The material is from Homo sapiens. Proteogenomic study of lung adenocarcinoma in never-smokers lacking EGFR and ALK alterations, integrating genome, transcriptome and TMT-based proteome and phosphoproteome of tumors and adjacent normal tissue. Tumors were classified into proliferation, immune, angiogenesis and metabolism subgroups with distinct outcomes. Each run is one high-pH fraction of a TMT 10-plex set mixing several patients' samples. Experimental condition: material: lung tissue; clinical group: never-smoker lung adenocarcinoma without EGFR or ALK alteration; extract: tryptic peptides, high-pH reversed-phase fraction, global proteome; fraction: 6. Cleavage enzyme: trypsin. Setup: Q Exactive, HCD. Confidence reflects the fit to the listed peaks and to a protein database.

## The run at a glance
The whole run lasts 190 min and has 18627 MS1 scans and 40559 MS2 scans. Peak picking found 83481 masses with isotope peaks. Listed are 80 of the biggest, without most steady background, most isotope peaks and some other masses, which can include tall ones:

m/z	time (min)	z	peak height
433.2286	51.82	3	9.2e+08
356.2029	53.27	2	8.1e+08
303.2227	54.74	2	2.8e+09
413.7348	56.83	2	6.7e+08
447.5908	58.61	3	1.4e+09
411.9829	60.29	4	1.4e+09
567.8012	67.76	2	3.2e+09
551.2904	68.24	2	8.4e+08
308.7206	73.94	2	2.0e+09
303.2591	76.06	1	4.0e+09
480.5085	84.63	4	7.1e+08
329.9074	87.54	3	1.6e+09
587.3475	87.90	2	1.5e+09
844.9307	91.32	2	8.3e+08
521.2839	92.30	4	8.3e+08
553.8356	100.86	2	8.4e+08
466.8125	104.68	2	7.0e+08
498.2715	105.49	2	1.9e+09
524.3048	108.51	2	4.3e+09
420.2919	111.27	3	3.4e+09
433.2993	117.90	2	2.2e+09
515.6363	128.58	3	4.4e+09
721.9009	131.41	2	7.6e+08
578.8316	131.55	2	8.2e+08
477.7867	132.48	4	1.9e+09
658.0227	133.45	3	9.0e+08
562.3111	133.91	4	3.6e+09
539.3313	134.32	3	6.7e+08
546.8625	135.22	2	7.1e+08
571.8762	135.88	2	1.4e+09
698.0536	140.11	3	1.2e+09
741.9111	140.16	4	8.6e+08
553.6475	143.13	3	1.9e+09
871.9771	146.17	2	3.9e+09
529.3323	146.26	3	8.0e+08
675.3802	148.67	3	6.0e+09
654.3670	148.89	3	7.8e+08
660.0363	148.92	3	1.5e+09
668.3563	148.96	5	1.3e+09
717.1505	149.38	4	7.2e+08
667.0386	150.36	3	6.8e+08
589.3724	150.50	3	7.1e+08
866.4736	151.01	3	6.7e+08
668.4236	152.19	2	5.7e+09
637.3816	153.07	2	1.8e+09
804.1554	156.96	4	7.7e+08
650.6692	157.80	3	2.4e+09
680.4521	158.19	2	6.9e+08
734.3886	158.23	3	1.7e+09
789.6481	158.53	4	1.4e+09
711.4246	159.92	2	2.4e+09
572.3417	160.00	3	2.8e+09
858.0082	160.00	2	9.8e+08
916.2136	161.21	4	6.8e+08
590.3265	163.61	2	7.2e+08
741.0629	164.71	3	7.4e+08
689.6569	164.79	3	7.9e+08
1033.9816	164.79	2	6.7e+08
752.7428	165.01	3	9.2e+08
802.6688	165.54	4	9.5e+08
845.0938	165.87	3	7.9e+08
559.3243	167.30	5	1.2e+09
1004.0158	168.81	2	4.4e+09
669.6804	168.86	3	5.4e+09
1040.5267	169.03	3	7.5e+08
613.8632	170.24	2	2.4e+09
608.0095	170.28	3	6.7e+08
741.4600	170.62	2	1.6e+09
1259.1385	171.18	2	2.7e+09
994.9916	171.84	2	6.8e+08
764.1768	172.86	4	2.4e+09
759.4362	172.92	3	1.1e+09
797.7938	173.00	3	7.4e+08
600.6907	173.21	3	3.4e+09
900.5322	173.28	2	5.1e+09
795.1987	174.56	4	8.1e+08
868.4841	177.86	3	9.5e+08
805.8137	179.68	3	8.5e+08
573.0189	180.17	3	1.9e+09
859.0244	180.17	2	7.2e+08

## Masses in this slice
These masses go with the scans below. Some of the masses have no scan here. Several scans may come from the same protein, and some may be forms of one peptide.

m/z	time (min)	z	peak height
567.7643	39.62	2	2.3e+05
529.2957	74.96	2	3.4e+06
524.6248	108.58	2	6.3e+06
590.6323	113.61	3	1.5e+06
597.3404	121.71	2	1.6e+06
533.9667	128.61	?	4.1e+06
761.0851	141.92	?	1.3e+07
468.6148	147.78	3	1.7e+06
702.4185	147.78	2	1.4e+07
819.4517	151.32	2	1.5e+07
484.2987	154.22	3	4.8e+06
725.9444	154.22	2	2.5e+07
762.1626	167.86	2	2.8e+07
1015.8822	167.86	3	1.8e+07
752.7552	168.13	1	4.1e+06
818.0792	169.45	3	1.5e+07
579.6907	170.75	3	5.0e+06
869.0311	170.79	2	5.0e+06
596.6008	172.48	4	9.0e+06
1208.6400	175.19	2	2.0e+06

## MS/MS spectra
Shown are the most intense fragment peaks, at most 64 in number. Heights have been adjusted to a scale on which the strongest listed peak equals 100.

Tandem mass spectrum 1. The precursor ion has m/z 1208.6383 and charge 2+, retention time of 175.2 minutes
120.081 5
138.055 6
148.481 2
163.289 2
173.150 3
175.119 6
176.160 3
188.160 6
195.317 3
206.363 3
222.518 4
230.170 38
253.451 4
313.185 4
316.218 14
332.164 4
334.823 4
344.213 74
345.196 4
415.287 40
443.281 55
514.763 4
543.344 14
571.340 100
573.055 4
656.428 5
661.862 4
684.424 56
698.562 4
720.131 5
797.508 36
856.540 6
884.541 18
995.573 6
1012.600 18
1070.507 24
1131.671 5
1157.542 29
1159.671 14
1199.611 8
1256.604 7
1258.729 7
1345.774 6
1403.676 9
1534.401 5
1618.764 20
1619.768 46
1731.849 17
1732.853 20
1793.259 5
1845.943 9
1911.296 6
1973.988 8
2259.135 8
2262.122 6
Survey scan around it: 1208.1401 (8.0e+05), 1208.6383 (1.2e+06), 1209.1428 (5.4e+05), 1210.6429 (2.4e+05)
Peaks accounted for:
ion	m/z
y1	175.119
y9	1070.507
y10	1157.542
y11	1256.604
y12	1403.676
y14	1618.764
y15	1731.849
b1	344.213
b2	443.281
b3	571.340
b4	684.424
b5	797.508
b6	884.541
b7	1012.600
b8	1159.671
b9	1258.729
b10	1345.774
b7-NH3	995.573
a1	316.218
a2	415.287
a3	543.344
a4	656.428
a6	856.540
a8	1131.671
imm F	120.081
intact tag	230.170
y14 M+1	1619.768
y15 M+1	1732.853
Potential peptides:
- (tmt)-NVQLLSQFVSPFTGC(cam)IYGR isolated at M+1 - 99%
Source protein: Small ribosomal subunit protein bS18m (MRPS18C, Q9Y3D5)

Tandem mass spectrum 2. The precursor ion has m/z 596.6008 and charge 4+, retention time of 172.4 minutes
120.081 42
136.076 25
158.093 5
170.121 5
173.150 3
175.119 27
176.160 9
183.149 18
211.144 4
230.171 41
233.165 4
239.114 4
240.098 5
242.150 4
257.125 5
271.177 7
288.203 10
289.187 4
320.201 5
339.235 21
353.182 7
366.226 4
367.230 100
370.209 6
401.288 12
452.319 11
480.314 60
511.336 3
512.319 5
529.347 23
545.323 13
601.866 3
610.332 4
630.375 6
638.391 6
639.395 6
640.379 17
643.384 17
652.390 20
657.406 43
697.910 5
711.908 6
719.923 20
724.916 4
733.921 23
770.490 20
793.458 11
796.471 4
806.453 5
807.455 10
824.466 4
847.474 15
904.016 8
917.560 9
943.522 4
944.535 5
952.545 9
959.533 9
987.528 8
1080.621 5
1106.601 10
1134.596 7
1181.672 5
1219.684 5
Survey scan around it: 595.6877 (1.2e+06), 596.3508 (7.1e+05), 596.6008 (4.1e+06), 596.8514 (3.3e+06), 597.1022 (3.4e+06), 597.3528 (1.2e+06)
Peaks accounted for:
ion	m/z
y1	175.119
y2	288.203
y3	401.288
y4	529.347
y5	657.406
y6	770.490
y7	917.560
y8	1080.621
y9	1181.672
y14++	847.474
y15++	904.016
y16++	952.545
b1	367.230
b2	480.314
b3++	289.187
b8++	545.323
b9++	601.866
b10++	652.390
b11++	733.921
b12++	807.455
y1-NH3	158.093
y2-NH3	271.177
y4-H2O	511.336
y4-NH3	512.319
y5-NH3	640.379
b10-H2O++	643.384
b11-H2O++	724.916
a1	339.235
a2	452.319
internal IP-CO	183.149
internal IP	211.144
internal IQ	242.150
internal QQ	257.125
internal IQQ	370.209
internal PIAGRD	610.332
imm F	120.081
imm Y	136.076
intact tag	230.171
Potential peptides:
- (tmt)-HIPIAGRDITYFIQQLLR - 99%
Source protein: Actin-related protein 3 (ACTR3, P61158) (or a close relative)

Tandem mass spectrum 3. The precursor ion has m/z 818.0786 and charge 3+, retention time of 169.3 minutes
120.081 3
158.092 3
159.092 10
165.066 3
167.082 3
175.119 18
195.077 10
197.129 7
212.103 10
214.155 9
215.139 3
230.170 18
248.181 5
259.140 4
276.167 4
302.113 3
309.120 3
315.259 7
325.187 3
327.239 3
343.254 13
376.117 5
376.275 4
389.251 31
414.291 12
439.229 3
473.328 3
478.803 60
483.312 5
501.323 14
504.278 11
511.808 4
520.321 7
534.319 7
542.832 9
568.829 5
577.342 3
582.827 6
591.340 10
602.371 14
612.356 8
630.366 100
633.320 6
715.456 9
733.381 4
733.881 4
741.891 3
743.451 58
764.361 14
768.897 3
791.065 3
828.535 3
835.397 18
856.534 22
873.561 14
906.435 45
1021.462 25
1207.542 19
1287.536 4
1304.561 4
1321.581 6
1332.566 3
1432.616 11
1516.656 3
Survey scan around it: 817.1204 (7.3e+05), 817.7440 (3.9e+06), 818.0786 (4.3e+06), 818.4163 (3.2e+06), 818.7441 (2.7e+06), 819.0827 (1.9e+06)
Peaks accounted for:
ion	m/z
y1	175.119
y2	276.167
y3	389.251
y4	504.278
y5	633.320
y6	764.361
y7	835.397
y8	906.435
y9	1021.462
y10	1207.542
y11	1321.581
b1	343.254
b2	414.291
b3	501.323
b4	630.366
b5	743.451
b6	856.534
y1-NH3	158.092
y2-NH3	259.140
y11-NH3	1304.561
y12-NH3	1432.616
b3-H2O	483.312
b4-H2O	612.356
a1	315.259
a3	473.328
a4	602.371
a5	715.456
a6	828.535
internal LT-H2O	197.129
internal LT	215.139
internal WD	302.113
internal MED	376.117
imm W	159.092
intact tag	230.170
Potential peptides:
- (tmt)-LASEILM(ox)QNWDAAMEDLTR - 90%
Source protein: Eukaryotic translation initiation factor 3 subunit E (EIF3E, P60228)

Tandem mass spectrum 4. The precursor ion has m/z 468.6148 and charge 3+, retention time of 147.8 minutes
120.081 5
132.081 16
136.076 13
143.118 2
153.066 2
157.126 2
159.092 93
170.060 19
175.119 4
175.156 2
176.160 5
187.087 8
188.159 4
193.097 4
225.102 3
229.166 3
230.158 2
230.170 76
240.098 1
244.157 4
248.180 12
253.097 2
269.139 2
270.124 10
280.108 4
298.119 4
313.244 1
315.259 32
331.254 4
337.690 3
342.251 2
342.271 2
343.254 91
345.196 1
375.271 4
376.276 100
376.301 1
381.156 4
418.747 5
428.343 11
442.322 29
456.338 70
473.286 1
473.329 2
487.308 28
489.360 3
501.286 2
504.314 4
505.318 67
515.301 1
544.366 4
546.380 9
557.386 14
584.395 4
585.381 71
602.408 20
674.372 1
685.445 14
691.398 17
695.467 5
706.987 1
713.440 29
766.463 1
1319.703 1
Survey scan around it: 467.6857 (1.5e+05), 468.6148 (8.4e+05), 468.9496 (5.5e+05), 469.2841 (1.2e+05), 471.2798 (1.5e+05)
Peaks accounted for:
ion	m/z
y1	376.276
y2	505.318
y3	691.398
b1	343.254
b2	456.338
b3	585.381
b4	713.440
y2-H2O	487.308
y2-H2O++	244.157
y3-NH3	674.372
y3-NH3++	337.690
a1	315.259
a2	428.343
a3	557.386
a4	685.445
imm W	159.092
intact tag	230.170
Potential peptides:
- (tmt)-LLEQWEK(tmt) - 95%
Source protein: DDB1- and CUL4-associated factor 1 (DCAF1, Q9Y4B6) (or a close relative)

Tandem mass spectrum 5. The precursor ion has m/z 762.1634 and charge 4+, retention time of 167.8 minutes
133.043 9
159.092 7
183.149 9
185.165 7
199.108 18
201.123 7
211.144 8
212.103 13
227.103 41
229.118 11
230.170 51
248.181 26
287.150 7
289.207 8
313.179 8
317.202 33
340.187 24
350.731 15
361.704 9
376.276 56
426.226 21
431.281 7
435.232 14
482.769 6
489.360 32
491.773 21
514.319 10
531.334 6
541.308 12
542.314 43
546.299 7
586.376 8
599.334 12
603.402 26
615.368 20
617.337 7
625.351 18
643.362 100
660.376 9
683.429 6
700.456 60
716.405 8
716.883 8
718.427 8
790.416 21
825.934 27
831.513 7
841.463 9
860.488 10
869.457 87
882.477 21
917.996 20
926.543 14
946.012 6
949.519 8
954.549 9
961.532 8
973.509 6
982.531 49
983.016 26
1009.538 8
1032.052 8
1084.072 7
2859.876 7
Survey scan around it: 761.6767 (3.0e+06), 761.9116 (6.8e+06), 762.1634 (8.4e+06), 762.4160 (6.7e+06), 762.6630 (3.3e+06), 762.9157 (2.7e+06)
Peaks accounted for:
ion	m/z
y1	376.276
y2	489.360
y3	603.402
y4	700.456
y4++	350.731
y5	860.488
y6	961.532
y9++	716.883
y10++	790.416
y11++	825.934
y12++	882.477
y13++	917.996
y15++	1032.052
b1	317.202
b3	542.314
b4	643.362
b6	869.457
b15++	949.519
y3-NH3	586.376
y4-NH3	683.429
y14-H2O++	973.509
b4-H2O	625.351
b17-H2O++	1084.072
a1	289.207
a3	514.319
a4	615.368
a6	841.463
internal TP	199.108
internal VE-CO	201.123
internal PN	212.103
internal PE	227.103
internal VE	229.118
internal PEL	340.187
imm C(cam)	133.043
imm W	159.092
intact tag	230.170
Potential peptides:
- (tmt)-SPQTPELVEALAFREWTC(cam)PNLK(tmt) isolated at M+1 - 99%
Source protein: Constitutive coactivator of PPAR-gamma-like protein 1 (FAM120A, Q9NZB2)

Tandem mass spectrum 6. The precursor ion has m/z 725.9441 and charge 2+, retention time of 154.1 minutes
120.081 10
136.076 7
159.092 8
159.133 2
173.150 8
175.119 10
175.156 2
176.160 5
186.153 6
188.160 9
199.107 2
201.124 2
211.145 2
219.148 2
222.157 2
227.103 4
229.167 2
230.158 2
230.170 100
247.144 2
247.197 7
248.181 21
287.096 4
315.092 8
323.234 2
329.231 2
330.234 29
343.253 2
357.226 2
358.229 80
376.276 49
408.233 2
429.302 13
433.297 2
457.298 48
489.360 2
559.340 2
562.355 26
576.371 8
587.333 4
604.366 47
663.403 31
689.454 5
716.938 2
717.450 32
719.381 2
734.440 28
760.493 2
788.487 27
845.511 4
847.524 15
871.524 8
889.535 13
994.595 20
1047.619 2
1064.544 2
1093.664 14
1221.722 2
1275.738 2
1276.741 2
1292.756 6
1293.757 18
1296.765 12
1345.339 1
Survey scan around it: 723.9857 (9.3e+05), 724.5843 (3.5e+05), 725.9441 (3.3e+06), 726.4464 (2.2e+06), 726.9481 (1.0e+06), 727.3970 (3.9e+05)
Peaks accounted for:
ion	m/z
y1	376.276
y2	562.355
y3	663.403
y4	734.440
y5	847.524
y6	994.595
y7	1093.664
b1	358.229
b2	457.298
b3	604.366
b4	717.450
b5	788.487
b6	889.535
b6-H2O	871.524
a1	330.234
a2	429.302
a3	576.371
a4	689.454
a5	760.493
parent-H2O++	716.938
internal VF-CO	219.148
internal VF	247.144
imm F	120.081
imm W	159.092
intact tag	230.170
Potential peptides:
- (tmt)-QVFLATWK(tmt) - 99%
Source protein: AP-2 complex subunit beta (AP2B1, P63010)

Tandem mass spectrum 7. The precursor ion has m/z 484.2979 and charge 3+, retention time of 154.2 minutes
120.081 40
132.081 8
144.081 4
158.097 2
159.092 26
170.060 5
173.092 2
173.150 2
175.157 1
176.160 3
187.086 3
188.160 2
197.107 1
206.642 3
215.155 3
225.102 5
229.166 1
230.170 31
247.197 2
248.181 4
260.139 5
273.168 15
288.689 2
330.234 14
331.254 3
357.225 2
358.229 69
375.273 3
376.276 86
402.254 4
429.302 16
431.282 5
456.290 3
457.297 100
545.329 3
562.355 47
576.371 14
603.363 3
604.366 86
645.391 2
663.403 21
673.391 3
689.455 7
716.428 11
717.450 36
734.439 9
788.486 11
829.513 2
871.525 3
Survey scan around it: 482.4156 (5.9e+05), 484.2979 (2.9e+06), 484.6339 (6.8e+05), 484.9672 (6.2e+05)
The same neutral mass as scan 6, in a different charge state and at about the same time. Recurring here: that scan's b2, b3, b4, b5, y1, y2, y3 and y4.
Peaks accounted for:
ion	m/z
y1	376.276
y2	562.355
y3	663.403
y4	734.439
b1	358.229
b2	457.297
b3	604.366
b4	717.450
b5	788.486
y2-NH3	545.329
y2-NH3++	273.168
y3-H2O	645.391
y4-H2O	716.428
y5-H2O	829.513
b6-H2O	871.525
a1	330.234
a2	429.302
a3	576.371
a4	689.455
internal AT	173.092
imm F	120.081
imm W	159.092
intact tag	230.170
Potential peptides:
- (tmt)-QVFLATWK(tmt) - 99%
Source protein: AP-2 complex subunit beta (AP2B1, P63010)

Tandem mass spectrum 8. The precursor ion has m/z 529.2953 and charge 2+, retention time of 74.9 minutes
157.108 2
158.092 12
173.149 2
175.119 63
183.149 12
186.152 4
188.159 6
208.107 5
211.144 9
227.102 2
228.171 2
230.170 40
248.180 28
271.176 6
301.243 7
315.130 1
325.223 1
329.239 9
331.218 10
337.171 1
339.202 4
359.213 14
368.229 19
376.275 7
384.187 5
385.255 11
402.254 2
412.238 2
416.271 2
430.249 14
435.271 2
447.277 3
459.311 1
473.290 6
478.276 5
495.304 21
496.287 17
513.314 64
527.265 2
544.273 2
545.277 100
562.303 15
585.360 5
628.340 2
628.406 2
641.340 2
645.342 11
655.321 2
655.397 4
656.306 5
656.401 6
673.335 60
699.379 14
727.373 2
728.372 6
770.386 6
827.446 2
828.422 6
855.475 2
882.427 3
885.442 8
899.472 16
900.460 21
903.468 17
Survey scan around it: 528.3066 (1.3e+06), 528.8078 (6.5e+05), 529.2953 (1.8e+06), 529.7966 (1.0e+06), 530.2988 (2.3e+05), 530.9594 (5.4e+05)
Peaks accounted for:
ion	m/z
y1	175.119
y3	385.255
y4	513.314
y5	628.340
y6	699.379
b1	359.213
b2	430.249
b3	545.277
b4	673.335
b5	770.386
y1-H2O	157.108
y1-NH3	158.092
y2-NH3	271.176
y3-NH3	368.229
y4-H2O	495.304
y4-NH3	496.287
b2-H2O	412.238
b3-H2O	527.265
b4-H2O	655.321
b4-NH3	656.306
a1	331.218
a2	402.254
a4	645.342
internal PL-CO	183.149
internal PL	211.144
internal ADQ	315.130
internal QPL	339.202
intact tag	230.170
Potential peptides:
- (tmt)-EADQPLR - 99%
Source protein: DDB1- and CUL4-associated factor 1 (DCAF1, Q9Y4B6)

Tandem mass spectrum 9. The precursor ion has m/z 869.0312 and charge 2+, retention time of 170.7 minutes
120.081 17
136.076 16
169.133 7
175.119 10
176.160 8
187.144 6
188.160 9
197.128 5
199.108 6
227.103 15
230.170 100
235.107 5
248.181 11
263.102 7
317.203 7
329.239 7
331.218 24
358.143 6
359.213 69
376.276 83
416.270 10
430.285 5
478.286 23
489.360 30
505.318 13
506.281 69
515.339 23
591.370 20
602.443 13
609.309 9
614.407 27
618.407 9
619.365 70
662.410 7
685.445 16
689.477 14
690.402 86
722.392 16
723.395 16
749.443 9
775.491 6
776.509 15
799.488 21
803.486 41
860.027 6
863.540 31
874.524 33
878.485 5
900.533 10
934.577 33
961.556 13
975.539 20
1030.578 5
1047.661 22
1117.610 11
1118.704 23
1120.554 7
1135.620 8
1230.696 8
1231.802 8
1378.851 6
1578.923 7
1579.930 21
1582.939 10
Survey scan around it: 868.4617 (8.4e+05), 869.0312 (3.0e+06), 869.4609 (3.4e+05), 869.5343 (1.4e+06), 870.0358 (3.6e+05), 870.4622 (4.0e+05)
Peaks accounted for:
ion	m/z
y1	376.276
y2	489.360
y3	602.443
y4	689.477
y5	776.509
y6	863.540
y7	934.577
y8	1047.661
y9	1118.704
y11	1378.851
b1	359.213
b2	506.281
b3	619.365
b4	690.402
b5	803.486
b6	874.524
b7	961.556
b9	1135.620
b8-H2O	1030.578
b9-H2O	1117.610
b10-H2O	1230.696
a1	331.218
a2	478.286
a3	591.370
a4	662.410
a5	775.491
parent-H2O++	860.027
imm F	120.081
intact tag	230.170
Potential peptides:
- (tmt)-EFLALASSSLLK(tmt) - 99%
Source protein: Nck-associated protein 1 (NCKAP1, Q9Y2A7)

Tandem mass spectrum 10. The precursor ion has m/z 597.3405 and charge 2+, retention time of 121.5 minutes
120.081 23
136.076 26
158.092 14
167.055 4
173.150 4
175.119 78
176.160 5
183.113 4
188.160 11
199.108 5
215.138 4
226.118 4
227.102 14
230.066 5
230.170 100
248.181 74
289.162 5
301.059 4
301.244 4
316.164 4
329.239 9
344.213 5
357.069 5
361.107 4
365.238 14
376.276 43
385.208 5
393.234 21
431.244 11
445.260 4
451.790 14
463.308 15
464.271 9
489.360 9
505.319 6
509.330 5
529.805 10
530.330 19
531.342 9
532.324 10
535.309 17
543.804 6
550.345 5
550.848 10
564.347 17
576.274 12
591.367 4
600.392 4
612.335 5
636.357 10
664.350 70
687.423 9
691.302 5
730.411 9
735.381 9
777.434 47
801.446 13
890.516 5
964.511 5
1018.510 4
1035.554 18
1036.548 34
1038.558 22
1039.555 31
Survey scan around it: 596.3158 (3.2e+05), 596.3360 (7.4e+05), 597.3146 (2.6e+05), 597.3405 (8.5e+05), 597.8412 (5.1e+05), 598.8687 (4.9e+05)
Peaks accounted for:
ion	m/z
y1	175.119
y4	530.330
y6	730.411
y7	801.446
b1	393.234
b2	464.271
b3	535.309
b4	664.350
b5	777.434
b6	890.516
y1-NH3	158.092
a1	365.238
a4	636.357
internal AAEL	385.208
imm Y	136.076
intact tag	230.170
Potential peptides:
- (tmt)-YAAELIER - 99%
Source protein: DDB1- and CUL4-associated factor 1 (DCAF1, Q9Y4B6)

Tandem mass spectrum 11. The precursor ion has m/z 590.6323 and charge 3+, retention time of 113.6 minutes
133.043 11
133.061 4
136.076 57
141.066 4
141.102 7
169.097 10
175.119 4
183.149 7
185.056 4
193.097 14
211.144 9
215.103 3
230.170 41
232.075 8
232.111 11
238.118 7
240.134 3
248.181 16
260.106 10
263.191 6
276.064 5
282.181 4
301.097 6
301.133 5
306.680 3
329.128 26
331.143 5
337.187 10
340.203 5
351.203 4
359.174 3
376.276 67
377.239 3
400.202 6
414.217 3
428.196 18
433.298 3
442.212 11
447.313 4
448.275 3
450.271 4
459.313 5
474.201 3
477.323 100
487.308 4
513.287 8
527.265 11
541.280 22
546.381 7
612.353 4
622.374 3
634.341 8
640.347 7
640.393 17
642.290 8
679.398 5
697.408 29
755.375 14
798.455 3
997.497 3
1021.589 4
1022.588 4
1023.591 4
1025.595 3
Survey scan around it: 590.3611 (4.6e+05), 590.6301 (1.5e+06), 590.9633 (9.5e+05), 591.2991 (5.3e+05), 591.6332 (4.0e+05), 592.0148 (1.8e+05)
Peaks accounted for:
ion	m/z
y1	376.276
y2	477.323
y3	640.393
y4	697.408
y5	798.455
b2	211.144
b3	282.181
b4	442.212
b5	541.280
b6	640.347
b7	755.375
y2-H2O	459.313
y3-H2O	622.374
y4-H2O	679.398
y4-H2O++	340.203
y7-H2O	997.497
a2	183.149
a4	414.217
a5	513.287
a6	612.353
internal PA-CO	141.102
internal PA	169.097
internal VD	215.103
internal AC(cam)	232.075
internal C(cam)V-CO	232.111
internal C(cam)V	260.106
internal DC(cam)	276.064
internal PAC(cam)	329.128
internal AC(cam)V	331.143
internal C(cam)VV	359.174
internal PAC(cam)V	428.196
internal C(cam)VVD	474.201
internal PAC(cam)VV	527.265
internal PAC(cam)VVD	642.290
imm C(cam)	133.043
imm Y	136.076
intact tag	230.170
Potential peptides:
- LPAC(cam)VVDC(cam)GTGYTK(tmt) - 99%
Source protein: Actin-related protein 3 (ACTR3, P61158)

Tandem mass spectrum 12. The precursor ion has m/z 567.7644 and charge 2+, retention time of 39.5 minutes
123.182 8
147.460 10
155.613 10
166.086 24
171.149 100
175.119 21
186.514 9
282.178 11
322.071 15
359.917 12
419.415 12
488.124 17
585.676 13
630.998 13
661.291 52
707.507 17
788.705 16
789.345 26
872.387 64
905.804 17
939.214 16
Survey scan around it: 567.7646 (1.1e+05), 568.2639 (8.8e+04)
Peaks accounted for: none
Potential peptides: not identified

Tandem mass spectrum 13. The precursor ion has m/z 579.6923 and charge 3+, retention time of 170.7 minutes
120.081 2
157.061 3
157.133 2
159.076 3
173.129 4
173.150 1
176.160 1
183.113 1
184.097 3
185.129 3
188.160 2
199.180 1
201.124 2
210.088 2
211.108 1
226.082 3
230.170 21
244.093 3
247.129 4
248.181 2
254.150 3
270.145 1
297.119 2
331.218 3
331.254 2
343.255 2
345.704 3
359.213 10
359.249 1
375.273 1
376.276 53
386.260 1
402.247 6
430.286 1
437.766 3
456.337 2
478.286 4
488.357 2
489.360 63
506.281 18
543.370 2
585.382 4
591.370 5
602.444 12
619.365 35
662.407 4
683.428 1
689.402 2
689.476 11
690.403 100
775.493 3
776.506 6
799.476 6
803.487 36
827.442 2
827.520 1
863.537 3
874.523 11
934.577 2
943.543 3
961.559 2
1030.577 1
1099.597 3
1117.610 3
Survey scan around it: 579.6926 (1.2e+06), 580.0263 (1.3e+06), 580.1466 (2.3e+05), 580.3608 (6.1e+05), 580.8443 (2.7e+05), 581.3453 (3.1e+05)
Same neutral mass as scan 9, at another charge and at about the same time. The peaks in common include that scan's b7, y1, y2, y3, y4, y5, y6 and y7.
Peaks accounted for:
ion	m/z
y1	376.276
y2	489.360
y3	602.444
y4	689.476
y5	776.506
y6	863.537
y7	934.577
b1	359.213
b2	506.281
b3	619.365
b4	690.403
b5	803.487
b6	874.523
b7	961.559
y1-NH3	359.249
b7-H2O	943.543
b8-H2O	1030.577
b9-H2O	1117.610
a1	331.218
a2	478.286
a3	591.370
a4	662.407
a5	775.493
internal LA-CO	157.133
internal AS	159.076
internal SL-CO	173.129
internal SL-H2O	183.113
internal LA	185.129
internal SL	201.124
imm F	120.081
intact tag	230.170
Potential peptides:
- (tmt)-EFLALASSSLLK(tmt) - 99%
Source protein: Nck-associated protein 1 (NCKAP1, Q9Y2A7)

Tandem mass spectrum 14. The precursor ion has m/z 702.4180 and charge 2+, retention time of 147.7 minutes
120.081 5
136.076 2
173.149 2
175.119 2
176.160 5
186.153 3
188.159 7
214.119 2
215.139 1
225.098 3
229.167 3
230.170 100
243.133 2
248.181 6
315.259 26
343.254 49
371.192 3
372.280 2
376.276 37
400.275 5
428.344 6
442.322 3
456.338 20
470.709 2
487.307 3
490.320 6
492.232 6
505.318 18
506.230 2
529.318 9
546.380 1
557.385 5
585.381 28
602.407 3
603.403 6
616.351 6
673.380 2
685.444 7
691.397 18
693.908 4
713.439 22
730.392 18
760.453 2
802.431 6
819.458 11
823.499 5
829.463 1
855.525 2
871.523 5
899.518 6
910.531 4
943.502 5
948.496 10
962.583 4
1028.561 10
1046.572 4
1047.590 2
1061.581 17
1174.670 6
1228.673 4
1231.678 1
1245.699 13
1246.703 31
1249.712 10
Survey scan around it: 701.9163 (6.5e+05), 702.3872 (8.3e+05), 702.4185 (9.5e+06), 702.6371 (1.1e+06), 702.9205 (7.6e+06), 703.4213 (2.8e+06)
Same neutral mass as scan 4, in a different charge state and at about the same time. Shared peaks include that scan's b1, b2, b3, b4, y1, y2 and y3.
Peaks accounted for:
ion	m/z
y1	376.276
y2	505.318
y3	691.397
y4	819.458
y5	948.496
y6	1061.581
b1	343.254
b2	456.338
b3	585.381
b4	713.439
b5	899.518
b6	1028.561
y2-H2O	487.307
y4-NH3	802.431
a1	315.259
a2	428.344
a3	557.385
a4	685.444
a5	871.523
parent-NH3++	693.908
internal LE-CO	215.139
internal LE	243.133
internal LEQ	371.192
intact tag	230.170
Potential peptides:
- (tmt)-LLEQWEK(tmt) - 99%
Source protein: DDB1- and CUL4-associated factor 1 (DCAF1, Q9Y4B6) (or a close relative)

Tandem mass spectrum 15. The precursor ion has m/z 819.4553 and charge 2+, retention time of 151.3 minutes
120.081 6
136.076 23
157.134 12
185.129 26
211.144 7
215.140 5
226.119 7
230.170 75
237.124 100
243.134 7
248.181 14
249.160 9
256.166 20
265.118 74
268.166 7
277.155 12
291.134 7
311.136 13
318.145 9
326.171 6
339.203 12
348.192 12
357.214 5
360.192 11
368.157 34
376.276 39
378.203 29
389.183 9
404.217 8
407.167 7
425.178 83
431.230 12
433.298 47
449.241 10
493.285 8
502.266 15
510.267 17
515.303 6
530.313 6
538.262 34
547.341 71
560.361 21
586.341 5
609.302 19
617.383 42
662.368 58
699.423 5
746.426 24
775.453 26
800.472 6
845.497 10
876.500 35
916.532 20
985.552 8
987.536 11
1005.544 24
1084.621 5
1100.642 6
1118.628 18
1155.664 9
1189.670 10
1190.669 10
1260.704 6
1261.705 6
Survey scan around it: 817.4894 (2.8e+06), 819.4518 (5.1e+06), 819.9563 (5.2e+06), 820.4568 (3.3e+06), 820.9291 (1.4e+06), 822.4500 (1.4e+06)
Peaks accounted for: none
Potential peptides: unknown

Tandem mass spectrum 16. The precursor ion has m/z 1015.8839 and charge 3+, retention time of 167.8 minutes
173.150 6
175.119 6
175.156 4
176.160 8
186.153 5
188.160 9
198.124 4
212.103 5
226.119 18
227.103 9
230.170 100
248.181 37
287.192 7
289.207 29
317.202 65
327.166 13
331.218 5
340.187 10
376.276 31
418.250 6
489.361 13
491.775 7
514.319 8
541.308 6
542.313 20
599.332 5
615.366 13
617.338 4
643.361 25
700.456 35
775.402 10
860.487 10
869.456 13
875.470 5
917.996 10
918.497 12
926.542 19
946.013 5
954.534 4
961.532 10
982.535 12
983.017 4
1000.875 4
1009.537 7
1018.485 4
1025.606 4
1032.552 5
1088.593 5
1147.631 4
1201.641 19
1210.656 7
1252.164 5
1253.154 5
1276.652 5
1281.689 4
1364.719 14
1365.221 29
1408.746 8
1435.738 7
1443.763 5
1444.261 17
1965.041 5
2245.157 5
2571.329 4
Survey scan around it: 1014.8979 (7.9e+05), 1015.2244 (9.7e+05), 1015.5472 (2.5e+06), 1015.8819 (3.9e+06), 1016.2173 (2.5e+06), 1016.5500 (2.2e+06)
Peaks accounted for:
ion	m/z
y1	376.276
y2	489.361
y4	700.456
y5	860.487
y6	961.532
y8	1276.652
y13++	917.996
y16++	1088.593
y18++	1201.641
y19++	1252.164
y21++	1364.719
b1	317.202
b3	542.313
b4	643.361
b6	869.456
b7	982.535
b9	1210.656
b10	1281.689
a1	289.207
a3	514.319
a4	615.366
parent-H2O+++	1009.537
internal PQ-CO	198.124
internal PN	212.103
internal PQ	226.119
internal PE	227.103
internal PQT	327.166
internal PEL	340.187
intact tag	230.170
y13++ M+1	918.497
y21++ M+1	1365.221
Potential peptides:
- (tmt)-SPQTPELVEALAFREWTC(cam)PNLK(tmt) isolated at M+1 - 99%
Source protein: Constitutive coactivator of PPAR-gamma-like protein 1 (FAM120A, Q9NZB2)

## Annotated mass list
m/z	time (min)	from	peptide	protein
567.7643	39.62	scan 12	unassigned	-
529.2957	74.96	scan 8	(tmt)-EADQPLR	DCAF1
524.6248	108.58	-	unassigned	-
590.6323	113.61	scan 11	LPAC(cam)VVDC(cam)GTGYTK(tmt)	ACTR3
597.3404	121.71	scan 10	(tmt)-YAAELIER	DCAF1
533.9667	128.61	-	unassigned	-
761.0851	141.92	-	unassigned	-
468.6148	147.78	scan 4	(tmt)-LLEQWEK(tmt)	DCAF1 (or a close relative)
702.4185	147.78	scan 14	(tmt)-LLEQWEK(tmt)	DCAF1 (or a close relative)
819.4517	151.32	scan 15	unassigned	-
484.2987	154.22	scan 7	(tmt)-QVFLATWK(tmt)	AP2B1
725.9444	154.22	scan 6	(tmt)-QVFLATWK(tmt)	AP2B1
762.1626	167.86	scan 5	(tmt)-SPQTPELVEALAFREWTC(cam)PNLK(tmt) isolated at M+1	FAM120A
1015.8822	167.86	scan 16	(tmt)-SPQTPELVEALAFREWTC(cam)PNLK(tmt) isolated at M+1	FAM120A
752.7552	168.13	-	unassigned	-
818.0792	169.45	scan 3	(tmt)-LASEILM(ox)QNWDAAMEDLTR	EIF3E
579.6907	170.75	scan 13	(tmt)-EFLALASSSLLK(tmt)	NCKAP1
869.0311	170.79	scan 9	(tmt)-EFLALASSSLLK(tmt)	NCKAP1
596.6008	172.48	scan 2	(tmt)-HIPIAGRDITYFIQQLLR	ACTR3 (or a close relative)
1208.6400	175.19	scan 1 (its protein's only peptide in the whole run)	(tmt)-NVQLLSQFVSPFTGC(cam)IYGR isolated at M+1	MRPS18C (rests on one peptide)

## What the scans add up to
- Scans 2 and 11: 2 peptides of Actin-related protein 3 (ACTR3, P61158). These scans cover residues 5-18 and 192-209 of its 418 residues. 1 of the peptides could also come from a close relative.
- Scans 4, 8, 10 and 14: 3 peptides of DDB1- and CUL4-associated factor 1 (DCAF1, Q9Y4B6). These scans cover residues 17-23, 138-144 and 808-815 of its 1507 residues. 1 of the peptides could also come from a close relative.